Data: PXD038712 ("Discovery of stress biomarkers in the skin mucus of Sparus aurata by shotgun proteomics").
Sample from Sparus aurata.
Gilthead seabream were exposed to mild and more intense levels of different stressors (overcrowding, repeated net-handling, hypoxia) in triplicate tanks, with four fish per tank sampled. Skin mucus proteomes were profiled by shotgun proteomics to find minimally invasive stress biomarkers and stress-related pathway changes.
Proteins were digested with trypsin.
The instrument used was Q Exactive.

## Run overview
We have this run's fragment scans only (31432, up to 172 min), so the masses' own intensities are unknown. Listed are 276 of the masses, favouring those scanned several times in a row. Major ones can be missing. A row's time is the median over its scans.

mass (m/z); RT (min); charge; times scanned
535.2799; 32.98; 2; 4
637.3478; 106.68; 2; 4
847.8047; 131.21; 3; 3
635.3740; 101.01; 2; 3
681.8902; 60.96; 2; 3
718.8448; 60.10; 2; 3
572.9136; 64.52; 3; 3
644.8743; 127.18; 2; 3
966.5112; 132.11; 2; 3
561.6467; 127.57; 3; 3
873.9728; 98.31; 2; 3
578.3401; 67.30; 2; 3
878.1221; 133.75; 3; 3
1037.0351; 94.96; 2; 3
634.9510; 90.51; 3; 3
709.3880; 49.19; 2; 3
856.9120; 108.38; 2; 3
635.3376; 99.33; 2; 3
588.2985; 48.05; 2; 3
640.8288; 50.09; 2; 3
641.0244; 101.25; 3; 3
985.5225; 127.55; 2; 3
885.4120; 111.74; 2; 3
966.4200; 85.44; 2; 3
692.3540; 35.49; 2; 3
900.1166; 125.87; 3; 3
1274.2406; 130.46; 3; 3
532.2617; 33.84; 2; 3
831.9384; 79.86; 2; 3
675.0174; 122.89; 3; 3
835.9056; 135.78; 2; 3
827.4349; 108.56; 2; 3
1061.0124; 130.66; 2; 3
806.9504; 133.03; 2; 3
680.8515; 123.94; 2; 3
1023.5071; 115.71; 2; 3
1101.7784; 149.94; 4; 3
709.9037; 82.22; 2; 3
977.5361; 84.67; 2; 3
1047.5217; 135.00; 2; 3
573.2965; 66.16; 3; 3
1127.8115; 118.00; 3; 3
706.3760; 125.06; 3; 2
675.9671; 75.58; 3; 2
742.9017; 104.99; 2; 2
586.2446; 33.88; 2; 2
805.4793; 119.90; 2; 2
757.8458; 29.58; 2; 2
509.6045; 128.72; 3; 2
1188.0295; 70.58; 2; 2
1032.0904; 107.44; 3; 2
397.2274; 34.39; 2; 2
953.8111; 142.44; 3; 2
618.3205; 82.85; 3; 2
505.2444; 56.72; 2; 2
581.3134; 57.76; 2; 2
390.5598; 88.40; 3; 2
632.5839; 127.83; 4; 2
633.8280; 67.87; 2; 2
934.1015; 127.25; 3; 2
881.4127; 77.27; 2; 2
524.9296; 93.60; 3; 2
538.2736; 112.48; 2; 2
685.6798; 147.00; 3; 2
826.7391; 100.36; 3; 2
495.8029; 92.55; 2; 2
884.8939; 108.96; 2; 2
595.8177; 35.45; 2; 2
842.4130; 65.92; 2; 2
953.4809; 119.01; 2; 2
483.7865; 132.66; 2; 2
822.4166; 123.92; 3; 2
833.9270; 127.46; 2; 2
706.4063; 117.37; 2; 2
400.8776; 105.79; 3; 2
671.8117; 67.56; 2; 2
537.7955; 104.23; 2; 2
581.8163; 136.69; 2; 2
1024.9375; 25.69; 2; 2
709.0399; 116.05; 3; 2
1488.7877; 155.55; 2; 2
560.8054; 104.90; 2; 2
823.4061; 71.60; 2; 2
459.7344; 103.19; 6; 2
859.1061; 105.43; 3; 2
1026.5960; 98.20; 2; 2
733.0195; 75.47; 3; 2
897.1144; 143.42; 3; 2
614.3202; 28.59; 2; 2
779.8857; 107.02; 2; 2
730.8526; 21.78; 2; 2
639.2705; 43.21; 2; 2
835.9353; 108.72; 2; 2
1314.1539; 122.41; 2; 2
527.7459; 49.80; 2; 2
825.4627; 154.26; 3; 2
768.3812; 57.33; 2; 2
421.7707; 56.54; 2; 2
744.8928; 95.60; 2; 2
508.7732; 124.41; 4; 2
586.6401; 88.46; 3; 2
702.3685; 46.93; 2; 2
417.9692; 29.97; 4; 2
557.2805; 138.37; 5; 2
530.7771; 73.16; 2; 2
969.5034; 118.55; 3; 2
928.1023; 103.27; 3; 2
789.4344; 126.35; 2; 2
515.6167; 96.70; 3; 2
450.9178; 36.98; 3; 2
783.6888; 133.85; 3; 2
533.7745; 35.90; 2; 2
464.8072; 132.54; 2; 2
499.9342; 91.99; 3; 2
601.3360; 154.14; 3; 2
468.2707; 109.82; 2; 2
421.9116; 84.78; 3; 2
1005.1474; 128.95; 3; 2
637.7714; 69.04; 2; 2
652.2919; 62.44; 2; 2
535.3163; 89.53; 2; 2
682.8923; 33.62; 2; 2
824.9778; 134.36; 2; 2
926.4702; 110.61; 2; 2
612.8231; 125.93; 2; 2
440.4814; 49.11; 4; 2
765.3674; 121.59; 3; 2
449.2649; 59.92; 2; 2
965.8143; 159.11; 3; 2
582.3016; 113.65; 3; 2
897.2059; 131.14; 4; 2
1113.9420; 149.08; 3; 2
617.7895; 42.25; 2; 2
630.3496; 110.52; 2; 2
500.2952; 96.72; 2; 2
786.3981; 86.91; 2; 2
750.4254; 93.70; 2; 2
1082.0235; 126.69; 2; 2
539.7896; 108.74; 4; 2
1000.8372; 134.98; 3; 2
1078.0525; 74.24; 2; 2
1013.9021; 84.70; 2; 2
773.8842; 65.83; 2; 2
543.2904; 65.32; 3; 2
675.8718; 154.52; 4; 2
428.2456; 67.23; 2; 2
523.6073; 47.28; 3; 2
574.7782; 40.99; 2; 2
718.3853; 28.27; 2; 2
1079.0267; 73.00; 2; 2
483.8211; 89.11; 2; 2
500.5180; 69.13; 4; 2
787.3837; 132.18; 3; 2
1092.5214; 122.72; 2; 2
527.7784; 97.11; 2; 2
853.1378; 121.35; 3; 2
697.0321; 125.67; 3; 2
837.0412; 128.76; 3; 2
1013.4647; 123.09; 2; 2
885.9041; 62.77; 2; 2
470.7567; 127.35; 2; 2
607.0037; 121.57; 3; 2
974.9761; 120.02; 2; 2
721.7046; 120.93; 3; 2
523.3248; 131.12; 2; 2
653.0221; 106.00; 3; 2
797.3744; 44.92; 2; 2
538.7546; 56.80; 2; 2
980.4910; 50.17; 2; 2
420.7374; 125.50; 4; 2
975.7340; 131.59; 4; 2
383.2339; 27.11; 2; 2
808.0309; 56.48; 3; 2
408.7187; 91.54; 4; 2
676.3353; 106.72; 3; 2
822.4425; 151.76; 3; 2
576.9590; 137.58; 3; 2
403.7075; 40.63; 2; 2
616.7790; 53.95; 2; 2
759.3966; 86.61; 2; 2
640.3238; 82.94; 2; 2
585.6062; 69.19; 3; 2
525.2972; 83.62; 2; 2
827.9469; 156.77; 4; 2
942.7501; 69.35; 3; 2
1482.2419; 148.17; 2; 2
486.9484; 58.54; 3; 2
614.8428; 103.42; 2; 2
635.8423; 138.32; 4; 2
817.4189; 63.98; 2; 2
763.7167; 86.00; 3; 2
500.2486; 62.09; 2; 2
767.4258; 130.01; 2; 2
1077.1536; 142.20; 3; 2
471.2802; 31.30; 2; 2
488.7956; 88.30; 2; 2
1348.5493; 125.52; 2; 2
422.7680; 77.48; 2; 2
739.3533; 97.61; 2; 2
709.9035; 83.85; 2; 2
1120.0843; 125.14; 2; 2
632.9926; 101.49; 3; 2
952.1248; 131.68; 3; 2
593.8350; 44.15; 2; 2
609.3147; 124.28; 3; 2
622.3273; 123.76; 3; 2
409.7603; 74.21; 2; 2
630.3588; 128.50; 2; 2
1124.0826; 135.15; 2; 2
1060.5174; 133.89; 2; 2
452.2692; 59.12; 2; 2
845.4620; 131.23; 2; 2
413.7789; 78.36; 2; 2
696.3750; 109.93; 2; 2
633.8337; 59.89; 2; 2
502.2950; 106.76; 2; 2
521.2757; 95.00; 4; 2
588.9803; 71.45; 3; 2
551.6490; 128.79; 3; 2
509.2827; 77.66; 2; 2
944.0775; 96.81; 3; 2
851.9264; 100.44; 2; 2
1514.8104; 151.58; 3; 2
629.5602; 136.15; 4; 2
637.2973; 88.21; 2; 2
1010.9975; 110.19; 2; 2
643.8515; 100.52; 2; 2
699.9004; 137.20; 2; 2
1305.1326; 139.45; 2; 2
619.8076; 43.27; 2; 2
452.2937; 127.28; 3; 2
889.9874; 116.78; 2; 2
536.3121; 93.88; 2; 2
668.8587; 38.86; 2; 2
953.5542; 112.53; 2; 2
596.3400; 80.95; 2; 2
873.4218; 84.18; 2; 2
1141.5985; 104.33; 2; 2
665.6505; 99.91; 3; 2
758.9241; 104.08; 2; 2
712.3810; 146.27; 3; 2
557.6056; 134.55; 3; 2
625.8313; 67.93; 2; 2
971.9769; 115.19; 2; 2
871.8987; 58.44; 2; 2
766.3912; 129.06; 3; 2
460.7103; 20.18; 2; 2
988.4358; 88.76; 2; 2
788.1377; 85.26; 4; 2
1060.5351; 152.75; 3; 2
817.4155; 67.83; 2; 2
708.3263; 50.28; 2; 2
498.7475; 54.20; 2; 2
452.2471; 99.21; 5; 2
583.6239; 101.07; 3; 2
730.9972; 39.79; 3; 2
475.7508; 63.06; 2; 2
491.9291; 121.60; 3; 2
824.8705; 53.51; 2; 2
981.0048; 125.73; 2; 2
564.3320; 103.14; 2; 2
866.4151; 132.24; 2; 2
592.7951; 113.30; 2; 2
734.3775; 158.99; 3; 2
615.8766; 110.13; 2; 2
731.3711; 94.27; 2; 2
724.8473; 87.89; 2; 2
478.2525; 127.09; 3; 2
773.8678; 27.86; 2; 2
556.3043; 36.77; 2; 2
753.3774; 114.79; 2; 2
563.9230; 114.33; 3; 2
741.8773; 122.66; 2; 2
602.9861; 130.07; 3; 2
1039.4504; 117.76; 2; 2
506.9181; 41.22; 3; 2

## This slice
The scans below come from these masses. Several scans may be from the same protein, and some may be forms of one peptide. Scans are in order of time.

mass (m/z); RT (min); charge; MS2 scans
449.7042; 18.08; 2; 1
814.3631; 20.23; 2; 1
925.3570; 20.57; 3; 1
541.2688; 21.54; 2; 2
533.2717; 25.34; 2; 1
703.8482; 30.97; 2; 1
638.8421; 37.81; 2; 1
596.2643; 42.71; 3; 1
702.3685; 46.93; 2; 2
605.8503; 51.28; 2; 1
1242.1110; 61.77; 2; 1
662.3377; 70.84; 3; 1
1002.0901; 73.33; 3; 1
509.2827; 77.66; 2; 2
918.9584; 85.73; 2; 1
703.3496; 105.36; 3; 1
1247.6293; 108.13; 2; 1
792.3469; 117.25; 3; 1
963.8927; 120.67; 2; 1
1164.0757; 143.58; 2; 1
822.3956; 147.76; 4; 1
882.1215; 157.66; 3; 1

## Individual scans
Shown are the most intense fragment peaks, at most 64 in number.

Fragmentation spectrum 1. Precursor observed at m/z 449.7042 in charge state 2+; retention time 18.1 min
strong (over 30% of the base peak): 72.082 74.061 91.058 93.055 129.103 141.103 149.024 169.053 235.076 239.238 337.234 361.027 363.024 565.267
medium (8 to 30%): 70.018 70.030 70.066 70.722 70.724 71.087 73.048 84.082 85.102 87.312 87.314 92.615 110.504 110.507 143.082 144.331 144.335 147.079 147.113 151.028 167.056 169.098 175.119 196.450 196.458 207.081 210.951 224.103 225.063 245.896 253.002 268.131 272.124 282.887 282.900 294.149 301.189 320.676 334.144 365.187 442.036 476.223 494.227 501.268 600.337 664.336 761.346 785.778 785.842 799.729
Best match: M(ox)SVAEAM(ox)K
Posterior probability: 99%
From: Desmoplakin b (LOC115591463, A0A671W225)
Interpreted peaks: {"72.082": "imm. V", "84.082": "imm. K-17", "129.103": "y1-18", "147.113": "y1", "207.081": "a2", "235.076": "b2", "294.149": "y2", "301.189": "y3-64", "334.144": "b3", "365.187": "y3", "476.223": "y4-18", "494.227": "y4", "501.268": "y5-64", "565.267": "y5", "600.337": "y6-64", "664.336": "y6"}

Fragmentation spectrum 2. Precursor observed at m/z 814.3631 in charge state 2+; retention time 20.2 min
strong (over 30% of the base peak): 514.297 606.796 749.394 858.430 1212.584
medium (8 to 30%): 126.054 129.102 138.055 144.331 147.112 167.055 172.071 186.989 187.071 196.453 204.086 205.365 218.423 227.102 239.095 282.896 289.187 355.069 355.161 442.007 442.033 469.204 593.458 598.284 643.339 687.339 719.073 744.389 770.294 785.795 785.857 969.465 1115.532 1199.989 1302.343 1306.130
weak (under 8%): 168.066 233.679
Best match: GGGEDPEQNTEPQAAK
Posterior probability: 99%
From: BRCA1-associated protein (BRAP, A0A671TXP1)
Interpreted peaks: {"129.102": "y1-18", "147.112": "y1", "172.071": "b3", "187.071": "internal GE", "227.102": "internal PE", "289.187": "y3", "355.161": "internal PEQ", "469.204": "internal PEQN", "514.297": "y5", "598.284": "y11-17^2", "606.796": "y11^2", "643.339": "y6", "744.389": "y7", "770.294": "b8", "785.857": "y15^2", "858.430": "y8", "969.465": "y9-17", "1115.532": "y10", "1212.584": "y11"}

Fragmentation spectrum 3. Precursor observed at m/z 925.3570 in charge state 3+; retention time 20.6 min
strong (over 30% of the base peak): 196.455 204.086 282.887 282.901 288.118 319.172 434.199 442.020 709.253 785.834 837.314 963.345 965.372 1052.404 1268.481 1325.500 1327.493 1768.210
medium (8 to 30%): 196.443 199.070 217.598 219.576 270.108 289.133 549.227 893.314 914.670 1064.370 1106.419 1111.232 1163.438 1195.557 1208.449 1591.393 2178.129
Best match: ATDAC(cam)KPC(cam)AC(cam)DAQGSESQQC(cam)DDSGR
Posterior probability: 90%
From: Laminin subunit gamma 2 (LAMC2, A0A671U0W1)
Interpreted peaks: {"270.108": "b3-18", "288.118": "b3", "289.133": "internal C(cam)K", "319.172": "y3", "434.199": "y4", "549.227": "y5", "709.253": "y6", "837.314": "y7", "965.372": "y8", "1052.404": "y9", "1163.438": "y10-18", "1208.449": "y21^2", "1268.481": "y11", "1325.500": "y12"}

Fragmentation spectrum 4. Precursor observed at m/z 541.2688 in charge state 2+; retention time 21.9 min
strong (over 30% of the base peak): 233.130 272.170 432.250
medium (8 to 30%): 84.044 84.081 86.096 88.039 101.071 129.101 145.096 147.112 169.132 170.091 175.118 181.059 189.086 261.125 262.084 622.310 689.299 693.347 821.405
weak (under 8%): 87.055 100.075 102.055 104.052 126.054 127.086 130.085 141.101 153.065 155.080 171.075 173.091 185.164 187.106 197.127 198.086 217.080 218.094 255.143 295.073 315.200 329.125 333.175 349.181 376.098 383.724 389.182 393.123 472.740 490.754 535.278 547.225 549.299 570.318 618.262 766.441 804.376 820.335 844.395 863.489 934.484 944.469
Best match: M(ox)LQASSVSSR
Posterior probability: 99%
From: Desmoplakin b (LOC115591463, A0A671W225)
Interpreted peaks: {"84.044": "imm. Q-17", "86.096": "imm. L/I", "101.071": "imm. Q", "104.052": "imm. M", "175.118": "y1", "197.127": "b2-64", "233.130": "a2", "261.125": "b2", "349.181": "y3", "389.182": "b3", "535.278": "y5", "622.310": "y6", "693.347": "y7", "804.376": "y8-17", "821.405": "y8", "934.484": "y9"}
Likely co-fragmented peptide: NM(ox)MAAC(cam)DPR (2+), giving b2 262.084, y2 272.170, b3 393.123, y4 547.225, y5 618.262, y6 689.299, y7 820.335

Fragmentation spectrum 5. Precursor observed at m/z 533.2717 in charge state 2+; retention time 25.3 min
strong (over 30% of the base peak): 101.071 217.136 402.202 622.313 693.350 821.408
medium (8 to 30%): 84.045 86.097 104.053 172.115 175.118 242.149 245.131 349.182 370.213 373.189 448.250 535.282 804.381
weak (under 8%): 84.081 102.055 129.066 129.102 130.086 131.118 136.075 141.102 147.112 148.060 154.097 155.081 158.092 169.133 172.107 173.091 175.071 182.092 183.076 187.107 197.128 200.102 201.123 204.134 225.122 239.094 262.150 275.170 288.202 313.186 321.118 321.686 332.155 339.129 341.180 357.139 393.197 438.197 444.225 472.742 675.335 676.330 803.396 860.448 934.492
Compared with scan 4, this peptide measures about 15.99 Da lighter. Shared peaks include scan 4's y1, y3, y5, y6, y7, y8 and y9. Moved by the same mass: that scan's b2 to 245.131, b3 to 373.189.
Best match: MLQASSVSSR
Posterior probability: 99%
From: Desmoplakin b (LOC115591463, A0A671W225)
Interpreted peaks: {"84.045": "imm. Q-17", "86.097": "imm. L/I", "101.071": "imm. Q", "104.053": "imm. M", "158.092": "y1-17", "172.107": "internal QA-28", "175.071": "internal SS", "175.118": "y1", "187.107": "internal SV", "200.102": "internal QA", "217.136": "a2", "242.149": "internal LQ", "245.131": "b2", "262.150": "y2", "313.186": "internal LQA", "332.155": "y3-17", "349.182": "y3", "373.189": "b3", "402.202": "y8-18^2", "444.225": "b4", "448.250": "y4", "535.282": "y5", "622.313": "y6", "675.335": "y7-18", "676.330": "y7-17", "693.350": "y7", "803.396": "y8-18", "821.408": "y8", "934.492": "y9"}

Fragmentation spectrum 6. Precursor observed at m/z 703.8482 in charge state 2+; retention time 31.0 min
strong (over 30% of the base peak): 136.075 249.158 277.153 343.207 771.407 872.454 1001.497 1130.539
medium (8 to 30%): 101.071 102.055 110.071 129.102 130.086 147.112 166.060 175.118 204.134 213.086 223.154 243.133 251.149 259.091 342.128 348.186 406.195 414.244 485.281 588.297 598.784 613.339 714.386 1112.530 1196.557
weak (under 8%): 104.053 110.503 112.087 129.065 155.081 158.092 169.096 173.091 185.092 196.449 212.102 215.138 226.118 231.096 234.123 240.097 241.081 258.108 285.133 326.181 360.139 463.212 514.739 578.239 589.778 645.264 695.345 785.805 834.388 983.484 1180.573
Best match: YLEETGTQAAPAR
Posterior probability: 99%
From: L3MBTL histone methyl-lysine binding protein 1b (l3mbtl1b, A0A671UJU2)
Interpreted peaks: {"101.071": "imm. Q", "102.055": "imm. E", "112.087": "imm. R-17", "136.075": "imm. Y", "158.092": "y1-17", "169.096": "internal AP", "175.118": "y1", "213.086": "internal ET-18", "215.138": "internal LE-28", "231.096": "internal ET", "241.081": "internal EE-18", "243.133": "internal LE", "249.158": "a2", "259.091": "internal EE", "277.153": "b2", "326.181": "y3-17", "342.128": "internal EET-18", "343.207": "y3", "360.139": "internal EET", "406.195": "b3", "414.244": "y4", "485.281": "y5", "613.339": "y6", "714.386": "y7", "771.407": "y8", "872.454": "y9", "983.484": "y10-18", "1001.497": "y10", "1112.530": "y11-18", "1130.539": "y11"}

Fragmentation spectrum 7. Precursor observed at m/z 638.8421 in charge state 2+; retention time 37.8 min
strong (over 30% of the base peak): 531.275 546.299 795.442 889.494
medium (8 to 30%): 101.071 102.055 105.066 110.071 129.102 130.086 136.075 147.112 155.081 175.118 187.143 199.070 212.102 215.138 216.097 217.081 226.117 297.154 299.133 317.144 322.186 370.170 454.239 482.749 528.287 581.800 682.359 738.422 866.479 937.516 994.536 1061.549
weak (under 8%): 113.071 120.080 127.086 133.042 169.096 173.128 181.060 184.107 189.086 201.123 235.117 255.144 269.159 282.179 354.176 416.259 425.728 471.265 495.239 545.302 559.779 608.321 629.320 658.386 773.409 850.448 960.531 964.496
Best match: SQTAPAILSSSSK
Posterior probability: 99%
From: Wings apart-like protein homolog (WAPL, A0A671YS96)
Interpreted peaks: {"101.071": "imm. Q", "129.102": "y1-18", "130.086": "y1-17", "147.112": "y1", "199.070": "b2-17", "216.097": "b2", "299.133": "b3-18", "317.144": "b3", "370.170": "b4-18", "495.239": "y5", "608.321": "y6", "889.494": "y9", "960.531": "y10"}

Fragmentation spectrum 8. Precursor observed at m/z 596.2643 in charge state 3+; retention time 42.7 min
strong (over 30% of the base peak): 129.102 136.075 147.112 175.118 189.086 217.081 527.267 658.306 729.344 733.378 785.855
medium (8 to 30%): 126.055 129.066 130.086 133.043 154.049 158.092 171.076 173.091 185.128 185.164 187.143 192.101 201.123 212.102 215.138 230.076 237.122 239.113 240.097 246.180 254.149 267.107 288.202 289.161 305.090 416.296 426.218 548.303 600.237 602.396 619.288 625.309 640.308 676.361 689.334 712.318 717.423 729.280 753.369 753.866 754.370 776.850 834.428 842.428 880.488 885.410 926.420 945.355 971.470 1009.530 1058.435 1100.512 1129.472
Best match: SEFGEHEEIAMTHNR
Posterior probability: 99%
From: Methylmalonyl-CoA mutase, mitochondrial (MMUT, A0A671UGK9)
Interpreted peaks: {"158.092": "y1-17", "175.118": "y1", "185.128": "internal IA", "189.086": "a2", "217.081": "b2", "239.113": "internal TH", "267.107": "internal EH", "289.161": "y2", "426.218": "y3", "527.267": "y4", "619.288": "y10^2", "658.306": "y5", "712.318": "y12^2", "729.344": "y6", "776.850": "y13-18^2", "785.855": "y13^2", "842.428": "y7", "945.355": "b8", "971.470": "y8", "1058.435": "b9", "1100.512": "y9", "1129.472": "b10"}
Likely co-fragmented peptide: YTQQQEEYDSVLRK (3+), giving y1 147.112, y3 416.296, y5 602.396, y6 717.423, y7 880.488, y8 1009.530

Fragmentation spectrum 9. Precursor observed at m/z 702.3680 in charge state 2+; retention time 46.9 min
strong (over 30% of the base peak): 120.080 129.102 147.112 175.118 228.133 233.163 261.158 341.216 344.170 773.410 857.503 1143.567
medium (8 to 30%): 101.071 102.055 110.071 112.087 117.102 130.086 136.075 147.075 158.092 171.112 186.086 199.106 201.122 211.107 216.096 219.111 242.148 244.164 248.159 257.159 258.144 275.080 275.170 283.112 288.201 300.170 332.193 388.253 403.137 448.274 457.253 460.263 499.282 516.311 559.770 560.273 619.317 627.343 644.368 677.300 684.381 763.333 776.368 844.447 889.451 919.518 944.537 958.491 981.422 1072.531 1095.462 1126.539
Best match: IFANNAEQQLQK
Posterior probability: 99%
From: PCI domain-containing protein 2 (PCID2, A0A671UHX3)
Interpreted peaks: {"101.071": "imm. Q", "102.055": "imm. E", "120.080": "imm. F", "129.102": "y1-18", "130.086": "y1-17", "147.112": "y1", "158.092": "internal AN-28", "186.086": "internal AN", "219.111": "internal FA", "233.163": "a2", "242.148": "internal QL", "257.159": "y2-18", "258.144": "y2-17", "261.158": "b2", "275.170": "y2", "332.193": "b3", "388.253": "y3", "499.282": "y4-17", "516.311": "y4", "560.273": "b5", "627.343": "y5-17", "644.368": "y5", "773.410": "y6", "844.447": "y7", "958.491": "y8", "1072.531": "y9", "1126.539": "y10-17", "1143.567": "y10"}

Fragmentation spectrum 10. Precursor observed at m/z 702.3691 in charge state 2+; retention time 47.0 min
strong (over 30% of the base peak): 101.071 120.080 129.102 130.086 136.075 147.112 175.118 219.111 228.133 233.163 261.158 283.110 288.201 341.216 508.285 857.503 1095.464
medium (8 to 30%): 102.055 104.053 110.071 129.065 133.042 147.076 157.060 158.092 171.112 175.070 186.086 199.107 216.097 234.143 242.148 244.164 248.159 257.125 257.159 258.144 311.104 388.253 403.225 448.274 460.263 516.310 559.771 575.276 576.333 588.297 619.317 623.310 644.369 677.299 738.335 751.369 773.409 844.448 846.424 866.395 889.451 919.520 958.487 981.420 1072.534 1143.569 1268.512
Same precursor as scan 9 and at about the same time. Recurring here: scan 9's y3, y4, y5, y6, y7, y8, y9 and y10.
Best match: IFANNAEQQLQK
Posterior probability: 99%
From: PCI domain-containing protein 2 (PCID2, A0A671UHX3)
Interpreted peaks: {"101.071": "imm. Q", "102.055": "imm. E", "120.080": "imm. F", "129.102": "y1-18", "130.086": "y1-17", "147.112": "y1", "233.163": "a2", "257.159": "y2-18", "258.144": "y2-17", "261.158": "b2", "388.253": "y3", "516.310": "y4", "644.369": "y5", "773.409": "y6", "844.448": "y7", "958.487": "y8", "1072.534": "y9", "1143.569": "y10"}

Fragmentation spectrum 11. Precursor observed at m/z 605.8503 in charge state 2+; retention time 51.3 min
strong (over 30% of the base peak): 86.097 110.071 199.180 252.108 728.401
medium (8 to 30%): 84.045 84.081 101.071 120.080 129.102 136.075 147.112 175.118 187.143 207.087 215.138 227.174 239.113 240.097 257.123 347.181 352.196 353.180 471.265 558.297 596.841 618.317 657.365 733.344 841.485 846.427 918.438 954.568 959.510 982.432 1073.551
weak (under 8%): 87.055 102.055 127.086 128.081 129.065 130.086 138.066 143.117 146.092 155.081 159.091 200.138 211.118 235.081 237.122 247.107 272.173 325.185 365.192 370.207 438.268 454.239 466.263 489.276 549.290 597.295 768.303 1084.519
Best match: QQLIAVSPGAAR
Posterior probability: 99%
From: EMAP like 3 (EML3, A0A671X4D2)
Interpreted peaks: {"84.045": "imm. Q-17", "86.097": "imm. L/I", "101.071": "a1", "127.086": "internal PG-28", "129.065": "internal GA", "155.081": "internal PG", "175.118": "y1", "199.180": "internal LI-28", "227.174": "internal LI", "239.113": "b2-18", "240.097": "b2-17", "257.123": "b2", "352.196": "b3-18", "353.180": "b3-17", "370.207": "b3", "454.239": "y5-17", "466.263": "b4-17", "471.265": "y5", "558.297": "y6", "596.841": "parent-18^2", "657.365": "y7", "728.401": "y8", "841.485": "y9", "954.568": "y10"}
Likely co-fragmented peptide: HNLLDENLSR (2+), giving b2 252.108, b3 365.192, y4 489.276, y5 618.317, y6 733.344, y7 846.427, y8 959.510, y9 1073.551

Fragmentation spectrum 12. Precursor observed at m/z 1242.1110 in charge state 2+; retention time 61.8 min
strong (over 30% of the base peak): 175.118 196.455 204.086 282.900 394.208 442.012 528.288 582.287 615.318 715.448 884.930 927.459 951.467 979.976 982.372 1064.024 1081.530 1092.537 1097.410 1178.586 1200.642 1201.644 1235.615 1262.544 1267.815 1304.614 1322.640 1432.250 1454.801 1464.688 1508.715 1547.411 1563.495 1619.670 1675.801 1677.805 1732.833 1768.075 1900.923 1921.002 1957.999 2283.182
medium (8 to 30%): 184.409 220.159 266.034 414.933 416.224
Best match: GELGPAGPAGPAGQSGPPGPSGASGPAGAR selected as M+1
Posterior probability: 90%
From: Collagen, type I, alpha 2 (COL1A2, A0A671TPX8)
Interpreted peaks: {"175.118": "y1", "394.208": "internal PAGPA", "528.288": "y6", "582.287": "b7", "615.318": "y7", "927.459": "y11", "1081.530": "y13", "1178.586": "y14", "1235.615": "y15", "1304.614": "b16", "1322.640": "y16", "1675.801": "y20", "1732.833": "y21", "1900.923": "y23"}

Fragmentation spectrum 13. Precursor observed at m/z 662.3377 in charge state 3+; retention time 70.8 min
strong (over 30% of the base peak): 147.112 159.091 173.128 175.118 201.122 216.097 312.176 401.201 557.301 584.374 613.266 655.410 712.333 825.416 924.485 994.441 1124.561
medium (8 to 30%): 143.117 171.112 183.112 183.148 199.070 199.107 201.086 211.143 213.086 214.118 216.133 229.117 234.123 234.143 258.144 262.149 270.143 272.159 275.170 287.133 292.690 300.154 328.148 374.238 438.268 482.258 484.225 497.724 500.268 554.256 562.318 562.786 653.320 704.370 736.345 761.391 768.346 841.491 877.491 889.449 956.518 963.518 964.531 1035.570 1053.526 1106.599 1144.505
Best match: SKPTEVNGSEDWAPLVQK
Posterior probability: 90%
From: Uncharacterized LOC115567583 (si:ch73-95l15.5, A0A671VA61)
Interpreted peaks: {"147.112": "y1", "159.091": "imm. W", "199.107": "b2-17", "216.133": "b2", "258.144": "y2-17", "275.170": "y2", "292.690": "y5^2", "328.148": "internal PTE", "374.238": "y3", "438.268": "internal PLVQ", "584.374": "y5", "655.410": "y6", "841.491": "y7", "956.518": "y8", "1144.505": "b11"}

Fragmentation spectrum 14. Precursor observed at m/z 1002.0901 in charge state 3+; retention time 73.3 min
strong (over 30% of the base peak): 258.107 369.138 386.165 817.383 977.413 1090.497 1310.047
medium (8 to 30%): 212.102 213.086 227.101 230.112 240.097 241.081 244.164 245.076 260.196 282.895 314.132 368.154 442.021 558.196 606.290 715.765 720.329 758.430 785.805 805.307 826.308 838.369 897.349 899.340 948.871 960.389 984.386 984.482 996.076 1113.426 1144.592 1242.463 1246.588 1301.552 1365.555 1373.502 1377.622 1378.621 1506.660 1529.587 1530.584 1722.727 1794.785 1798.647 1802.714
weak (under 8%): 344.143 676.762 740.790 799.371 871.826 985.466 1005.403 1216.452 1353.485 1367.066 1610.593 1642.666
Best match: QEQPESGGC(cam)THASEEMGVLC(cam)PNGC(cam)ELK
Posterior probability: 90%
From: Fibrinogen beta chain (fgb, A0A671UJ46)
Interpreted peaks: {"212.102": "internal PN", "227.101": "internal PE", "230.112": "a2", "240.097": "b2-18", "241.081": "b2-17", "258.107": "b2", "260.196": "y2", "314.132": "internal PES", "368.154": "b3-18", "369.138": "b3-17", "386.165": "b3", "558.196": "internal PNGC(cam)E", "606.290": "y5", "676.762": "b13-17^2", "720.329": "y6", "740.790": "b14-18^2", "799.371": "y7-18", "805.307": "b15-18^2", "817.383": "y7", "899.340": "b17-18^2", "948.871": "b18-18^2", "960.389": "y8-17", "977.413": "y8", "996.076": "parent-18^3", "1005.403": "b19-18^2", "1090.497": "y9", "1246.588": "y11", "1310.047": "y24^2", "1365.555": "y25-17^2", "1377.622": "y12", "1378.621": "y12 M+1", "1506.660": "y13", "1610.593": "b15-17", "1722.727": "y15", "1798.647": "b17-17"}

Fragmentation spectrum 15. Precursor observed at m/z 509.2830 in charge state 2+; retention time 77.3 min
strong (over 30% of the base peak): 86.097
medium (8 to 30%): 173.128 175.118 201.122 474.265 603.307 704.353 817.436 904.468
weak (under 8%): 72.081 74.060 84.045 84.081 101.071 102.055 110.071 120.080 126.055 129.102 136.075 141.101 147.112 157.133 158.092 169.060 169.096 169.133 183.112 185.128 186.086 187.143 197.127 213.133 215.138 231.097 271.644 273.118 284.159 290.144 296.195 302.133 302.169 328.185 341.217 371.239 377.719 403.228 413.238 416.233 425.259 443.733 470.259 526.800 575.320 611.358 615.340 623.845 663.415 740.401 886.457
Best match: ISITEALDR
Posterior probability: 99%
From: Desmoplakin b (LOC115591463, A0A671W225)
Interpreted peaks: {"74.060": "imm. T", "84.045": "imm. E-18", "86.097": "imm. L/I", "102.055": "imm. E", "157.133": "internal AL-28", "158.092": "y1-17", "173.128": "a2", "175.118": "y1", "183.112": "b2-18", "185.128": "internal AL", "187.143": "internal IT-28", "197.127": "internal IT-18", "201.122": "b2", "215.138": "internal IT", "231.097": "internal TE", "273.118": "y2-17", "284.159": "internal SIT-18", "290.144": "y2", "296.195": "b3-18", "302.133": "internal TEA", "302.169": "internal SIT", "403.228": "y3", "443.733": "y8-18^2", "474.265": "y4", "603.307": "y5", "704.353": "y6", "817.436": "y7", "886.457": "y8-18", "904.468": "y8"}

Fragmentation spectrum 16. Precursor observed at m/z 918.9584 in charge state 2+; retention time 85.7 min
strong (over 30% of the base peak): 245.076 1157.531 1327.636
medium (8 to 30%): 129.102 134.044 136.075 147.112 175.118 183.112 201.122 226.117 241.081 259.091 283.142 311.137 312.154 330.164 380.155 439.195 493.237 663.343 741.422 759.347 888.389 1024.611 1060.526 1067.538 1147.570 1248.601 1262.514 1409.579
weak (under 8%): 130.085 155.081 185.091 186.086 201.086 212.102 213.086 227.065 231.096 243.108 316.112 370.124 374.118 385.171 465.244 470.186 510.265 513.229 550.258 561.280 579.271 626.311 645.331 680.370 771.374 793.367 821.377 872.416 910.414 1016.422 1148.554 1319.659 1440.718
Best match: GPAGNIGLPGMTGPQGEAGR
Posterior probability: 90%
From: Collagen, type I, alpha 2 (COL1A2, A0A671TPX8)
Interpreted peaks: {"155.081": "b2", "175.118": "y1", "226.117": "b3", "243.108": "internal AGN", "283.142": "b4", "380.155": "b5-17", "493.237": "b6-17", "510.265": "b6", "550.258": "b7-17", "579.271": "y12^2", "663.343": "b8-17", "680.370": "b8", "771.374": "y8", "872.416": "y9", "1157.531": "y12", "1327.636": "y14", "1440.718": "y15"}

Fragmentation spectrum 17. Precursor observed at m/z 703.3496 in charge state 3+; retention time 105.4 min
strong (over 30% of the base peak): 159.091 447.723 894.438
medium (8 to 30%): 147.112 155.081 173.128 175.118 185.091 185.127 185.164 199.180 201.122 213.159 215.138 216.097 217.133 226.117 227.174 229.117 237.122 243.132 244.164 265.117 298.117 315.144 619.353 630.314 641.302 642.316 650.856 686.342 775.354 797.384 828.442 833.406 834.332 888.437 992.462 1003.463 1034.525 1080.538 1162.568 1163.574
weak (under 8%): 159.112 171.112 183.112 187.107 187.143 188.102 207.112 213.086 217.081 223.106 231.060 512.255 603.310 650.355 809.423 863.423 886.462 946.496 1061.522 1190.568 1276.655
Best match: VLWQGTDDLSVPGVEHEAR
Posterior probability: 90%
From: Retinal rod rhodopsin-sensitive cGMP 3',5'-cyclic phosphodiesterase subunit delta (PDE6D, A0A671X9Q1)
Interpreted peaks: {"159.091": "imm. W", "175.118": "y1", "185.164": "a2", "188.102": "y3^2", "213.159": "b2", "447.723": "y8^2", "512.255": "y4", "641.302": "y5", "797.384": "y7", "894.438": "y8", "1080.538": "y10"}
Likely co-fragmented peptide: NTEDLTEEWLR (2+), giving b2 216.097, y6 833.406, y7 946.496, y8 1061.522, y9 1190.568

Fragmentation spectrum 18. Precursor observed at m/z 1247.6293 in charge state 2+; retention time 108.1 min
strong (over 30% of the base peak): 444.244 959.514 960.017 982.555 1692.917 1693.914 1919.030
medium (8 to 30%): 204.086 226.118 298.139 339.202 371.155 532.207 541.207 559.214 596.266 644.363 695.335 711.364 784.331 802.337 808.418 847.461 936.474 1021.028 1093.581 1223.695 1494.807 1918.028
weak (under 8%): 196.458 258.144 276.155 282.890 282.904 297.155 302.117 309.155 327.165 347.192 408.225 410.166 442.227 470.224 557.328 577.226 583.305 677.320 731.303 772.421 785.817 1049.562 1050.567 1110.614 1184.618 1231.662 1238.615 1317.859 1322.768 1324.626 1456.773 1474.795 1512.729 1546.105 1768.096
Best match: TSMEGAPGAPTGDVIQPLQSIPAEK
Posterior probability: 99%
From: Protein transport protein Sec31A (SEC31A, A0A671WPR0)
Interpreted peaks: {"226.118": "internal QP", "258.144": "y2-18", "276.155": "y2", "297.155": "internal APGA", "298.139": "internal PAE", "302.117": "b3-18", "327.165": "internal GAPT", "339.202": "internal IQP", "347.192": "y3", "371.155": "internal PTGD", "444.244": "y4", "470.224": "internal PTGDV", "557.328": "y5", "559.214": "b6-18", "577.226": "b6", "583.305": "internal PTGDVI", "644.363": "y6", "731.303": "b8", "772.421": "y7", "784.331": "b9-18", "802.337": "b9", "959.514": "y19^2", "960.017": "y19^2 M+1", "982.555": "y9", "1093.581": "y10-17", "1110.614": "y10", "1223.695": "y11", "1238.615": "parent-18^2", "1322.768": "y12", "1494.807": "y14", "1692.917": "y16", "1693.914": "y16 M+1", "1918.028": "y19", "1919.030": "y19 M+1"}

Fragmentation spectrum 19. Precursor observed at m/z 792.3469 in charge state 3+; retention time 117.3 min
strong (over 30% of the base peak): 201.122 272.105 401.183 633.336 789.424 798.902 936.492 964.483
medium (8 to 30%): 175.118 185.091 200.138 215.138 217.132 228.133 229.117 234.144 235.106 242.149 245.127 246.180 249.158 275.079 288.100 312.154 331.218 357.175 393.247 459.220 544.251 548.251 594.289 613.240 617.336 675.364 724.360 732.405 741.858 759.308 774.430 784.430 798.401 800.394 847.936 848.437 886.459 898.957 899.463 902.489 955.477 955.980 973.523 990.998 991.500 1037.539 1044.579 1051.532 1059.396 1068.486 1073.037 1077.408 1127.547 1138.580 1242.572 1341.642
Best match: C(pyrocam)KPFNEC(cam)GTC(cam)TTFGVC(cam)NIVK
Posterior probability: 75%
From: Cathepsin Z (CTSZ, A0A671YI65), if the peptide is right
Interpreted peaks: {"246.180": "y2", "272.105": "b2", "613.240": "b5-17", "633.336": "y5", "732.405": "y6", "759.308": "b6", "789.424": "y7", "936.492": "y8", "1037.539": "y9", "1059.396": "b9-18", "1077.408": "b9", "1138.580": "y10"}

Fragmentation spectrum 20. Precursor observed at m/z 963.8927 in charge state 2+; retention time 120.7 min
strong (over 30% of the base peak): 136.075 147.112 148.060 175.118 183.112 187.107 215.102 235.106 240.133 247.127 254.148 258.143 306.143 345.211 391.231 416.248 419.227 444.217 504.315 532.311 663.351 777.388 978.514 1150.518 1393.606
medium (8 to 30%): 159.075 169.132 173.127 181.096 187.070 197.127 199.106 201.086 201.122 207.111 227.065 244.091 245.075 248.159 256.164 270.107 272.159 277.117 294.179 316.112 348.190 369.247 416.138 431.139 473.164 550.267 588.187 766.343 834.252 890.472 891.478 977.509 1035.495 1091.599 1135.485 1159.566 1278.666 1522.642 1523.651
Best match: YAALLMDGDQGDDAEDVE
Posterior probability: 90%
From: Eukaryotic translation initiation factor 4B (EIF4B, A0A671XHA2)
Interpreted peaks: {"136.075": "imm. Y", "148.060": "y1", "207.111": "a2", "235.106": "b2", "247.127": "y2", "256.164": "internal AAL", "306.143": "b3", "316.112": "internal DAE", "369.247": "internal AALL", "391.231": "a4", "416.138": "internal DGDQ", "419.227": "b4", "431.139": "internal DDAE", "504.315": "a5", "532.311": "b5", "663.351": "b6"}

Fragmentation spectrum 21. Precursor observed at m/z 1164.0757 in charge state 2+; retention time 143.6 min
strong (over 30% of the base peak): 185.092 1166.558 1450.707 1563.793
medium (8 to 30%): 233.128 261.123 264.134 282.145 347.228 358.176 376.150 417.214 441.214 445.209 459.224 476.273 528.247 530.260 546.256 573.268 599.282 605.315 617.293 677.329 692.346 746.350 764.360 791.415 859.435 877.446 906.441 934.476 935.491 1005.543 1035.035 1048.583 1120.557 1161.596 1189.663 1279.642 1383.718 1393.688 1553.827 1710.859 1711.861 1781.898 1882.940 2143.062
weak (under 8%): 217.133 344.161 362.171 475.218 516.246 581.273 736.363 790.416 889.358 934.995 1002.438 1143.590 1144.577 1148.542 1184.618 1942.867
Best match: SPPYTAFLGNLPYDVSEESIK
Posterior probability: 99%
From: Eukaryotic translation initiation factor 4B (EIF4B, A0A671XHA2)
Interpreted peaks: {"185.092": "b2", "233.128": "internal PY-28", "261.123": "internal PY", "264.134": "b3-18", "282.145": "b3", "344.161": "internal PYT-18", "347.228": "y3", "358.176": "internal PPY", "362.171": "internal PYT", "376.150": "internal PYD", "417.214": "a4", "445.209": "b4", "459.224": "internal PPYT", "475.218": "internal PYDV", "476.273": "y4", "528.247": "b5-18", "530.260": "internal PPYTA", "546.256": "b5", "599.282": "b6-18", "605.315": "y5", "617.293": "b6", "677.329": "internal PPYTAF", "692.346": "y6", "736.363": "a7", "746.350": "b7-18", "764.360": "b7", "791.415": "y7", "859.435": "b8-18", "877.446": "b8", "906.441": "y8", "934.476": "b9", "1120.557": "y20^2", "1143.590": "b11-18", "1144.577": "b11-17", "1148.542": "y10-18", "1161.596": "b11", "1166.558": "y10", "1279.642": "y11", "1393.688": "y12", "1450.707": "y13", "1563.793": "y14", "1710.859": "y15", "1711.861": "y15 M+1", "1781.898": "y16", "1882.940": "y17", "2143.062": "y19"}

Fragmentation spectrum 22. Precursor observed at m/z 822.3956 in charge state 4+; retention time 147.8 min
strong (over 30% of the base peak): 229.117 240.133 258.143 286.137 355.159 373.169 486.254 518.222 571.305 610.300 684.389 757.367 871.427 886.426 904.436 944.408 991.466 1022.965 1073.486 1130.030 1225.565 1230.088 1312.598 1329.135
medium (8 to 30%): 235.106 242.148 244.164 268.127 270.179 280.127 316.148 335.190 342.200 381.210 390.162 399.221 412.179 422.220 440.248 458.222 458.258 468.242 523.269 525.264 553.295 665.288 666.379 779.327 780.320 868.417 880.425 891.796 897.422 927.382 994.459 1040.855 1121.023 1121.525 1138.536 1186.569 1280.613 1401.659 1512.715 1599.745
Best match: GSLDLGSPTSILTGGHGHSSLSSFSFFSTSSTK
Posterior probability: 90%
From: Desmoplakin b (LOC115591463, A0A671W225)
Interpreted peaks: {"229.117": "internal LD", "235.106": "internal SF", "240.133": "b3-18", "258.143": "b3", "286.137": "internal DLG", "316.148": "internal SLD", "335.190": "y3", "342.200": "internal LDL", "355.159": "b4-18", "373.169": "b4", "399.221": "internal LDLG", "422.220": "y4", "458.258": "a5", "468.242": "b5-18", "486.254": "b5", "523.269": "y5", "525.264": "b6-18", "610.300": "y6", "757.367": "y7", "886.426": "y26^3", "897.422": "y17^2", "904.436": "y8", "991.466": "y9", "994.459": "y19^2", "1022.965": "y20^2", "1073.486": "y21^2", "1121.023": "y22-18^2", "1121.525": "y22-18^2 M+1", "1130.030": "y22^2", "1138.536": "y10", "1186.569": "y23^2", "1225.565": "y11", "1230.088": "y24^2", "1280.613": "y25^2", "1312.598": "y12", "1329.135": "y26^2", "1512.715": "y14", "1599.745": "y15"}

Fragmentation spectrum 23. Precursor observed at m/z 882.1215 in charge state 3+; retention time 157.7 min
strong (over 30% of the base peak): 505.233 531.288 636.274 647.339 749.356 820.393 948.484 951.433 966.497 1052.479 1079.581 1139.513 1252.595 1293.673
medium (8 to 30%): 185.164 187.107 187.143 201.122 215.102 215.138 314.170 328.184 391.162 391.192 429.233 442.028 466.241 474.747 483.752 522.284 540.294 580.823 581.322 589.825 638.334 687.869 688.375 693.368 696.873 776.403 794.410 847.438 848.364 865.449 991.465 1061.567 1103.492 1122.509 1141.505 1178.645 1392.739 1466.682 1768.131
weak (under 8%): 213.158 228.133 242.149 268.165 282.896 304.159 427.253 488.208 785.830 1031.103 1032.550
Best match: GGTLHGGLTATLVDVISTMAIMNSER
Posterior probability: 99%
From: Acyl-coenzyme A thioesterase 13 (ACOT13, A0A671U2R4)
Interpreted peaks: {"185.164": "internal LV-28", "187.107": "internal VD-28", "187.143": "internal TL-28", "201.122": "internal IS", "213.158": "internal LV", "215.102": "internal VD", "215.138": "internal TL", "228.133": "internal GGL", "304.159": "y2", "314.170": "internal VDV", "328.184": "internal LVD", "391.162": "internal STMA", "391.192": "y3", "427.253": "internal LVDV", "429.233": "internal TLVD", "466.241": "b5", "474.747": "b11-18^2", "483.752": "b11^2", "488.208": "y4-17", "505.233": "y4", "531.288": "b12-18^2", "540.294": "b12^2", "580.823": "b13-18^2", "581.322": "b13-18^2 M+1", "589.825": "b13^2", "636.274": "y5", "638.334": "b14-18^2", "647.339": "b14^2", "687.869": "b15-18^2", "688.375": "b15-18^2 M+1", "693.368": "b8", "696.873": "b15^2", "749.356": "y6", "776.403": "b9-18", "794.410": "b9", "820.393": "y7", "847.438": "b10-18", "865.449": "b10", "951.433": "y8", "966.497": "b11", "1052.479": "y9", "1061.567": "b12-18", "1079.581": "b12", "1139.513": "y10", "1178.645": "b13", "1252.595": "y11", "1293.673": "b14", "1392.739": "b15", "1466.682": "y13"}

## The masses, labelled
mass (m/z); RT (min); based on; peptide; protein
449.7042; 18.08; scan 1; M(ox)SVAEAM(ox)K; Desmoplakin b (A0A671W225)
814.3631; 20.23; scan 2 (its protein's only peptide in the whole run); GGGEDPEQNTEPQAAK; BRAP (rests on one peptide)
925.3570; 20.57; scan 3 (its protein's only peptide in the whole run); ATDAC(cam)KPC(cam)AC(cam)DAQGSESQQC(cam)DDSGR; LAMC2 (rests on one peptide)
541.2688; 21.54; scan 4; M(ox)LQASSVSSR; Desmoplakin b (A0A671W225)
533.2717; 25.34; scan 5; MLQASSVSSR; Desmoplakin b (A0A671W225)
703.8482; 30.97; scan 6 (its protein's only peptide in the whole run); YLEETGTQAAPAR; l3mbtl1b (rests on one peptide)
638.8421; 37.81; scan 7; SQTAPAILSSSSK; WAPL
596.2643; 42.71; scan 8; SEFGEHEEIAMTHNR; MMUT
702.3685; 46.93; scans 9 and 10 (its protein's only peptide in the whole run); IFANNAEQQLQK; PCID2 (rests on one peptide)
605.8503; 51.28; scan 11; QQLIAVSPGAAR; EML3
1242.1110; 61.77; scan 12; GELGPAGPAGPAGQSGPPGPSGASGPAGAR selected as M+1; COL1A2
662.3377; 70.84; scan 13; SKPTEVNGSEDWAPLVQK; si:ch73-95l15.5
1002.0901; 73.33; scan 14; QEQPESGGC(cam)THASEEMGVLC(cam)PNGC(cam)ELK; fgb
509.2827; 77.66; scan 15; ISITEALDR; Desmoplakin b (A0A671W225)
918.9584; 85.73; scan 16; GPAGNIGLPGMTGPQGEAGR; COL1A2
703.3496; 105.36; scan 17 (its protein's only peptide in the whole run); VLWQGTDDLSVPGVEHEAR; PDE6D (rests on one peptide)
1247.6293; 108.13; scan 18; TSMEGAPGAPTGDVIQPLQSIPAEK; SEC31A
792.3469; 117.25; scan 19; C(pyrocam)KPFNEC(cam)GTC(cam)TTFGVC(cam)NIVK (uncertain); CTSZ, if the peptide is right
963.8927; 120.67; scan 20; YAALLMDGDQGDDAEDVE; EIF4B
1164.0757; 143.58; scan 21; SPPYTAFLGNLPYDVSEESIK; EIF4B
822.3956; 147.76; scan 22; GSLDLGSPTSILTGGHGHSSLSSFSFFSTSSTK; Desmoplakin b (A0A671W225)
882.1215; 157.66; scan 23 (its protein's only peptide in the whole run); GGTLHGGLTATLVDVISTMAIMNSER; ACOT13 (rests on one peptide)

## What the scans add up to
- Scans 1, 4, 5, 15 and 22: 4 peptides of Desmoplakin b (LOC115591463, A0A671W225). These scans cover residues 4435-4443, 4511-4518, 4606-4615 and 4644-4676 of its 4676 residues.
- Scans 12 and 16: 2 peptides of Collagen, type I, alpha 2 (COL1A2, A0A671TPX8). These scans cover residues 739-768 and 898-917 of its 1352 residues.
- Scans 20 and 21: 2 peptides of Eukaryotic translation initiation factor 4B (EIF4B, A0A671XHA2). These scans cover residues 95-115 and 630-647 of its 647 residues.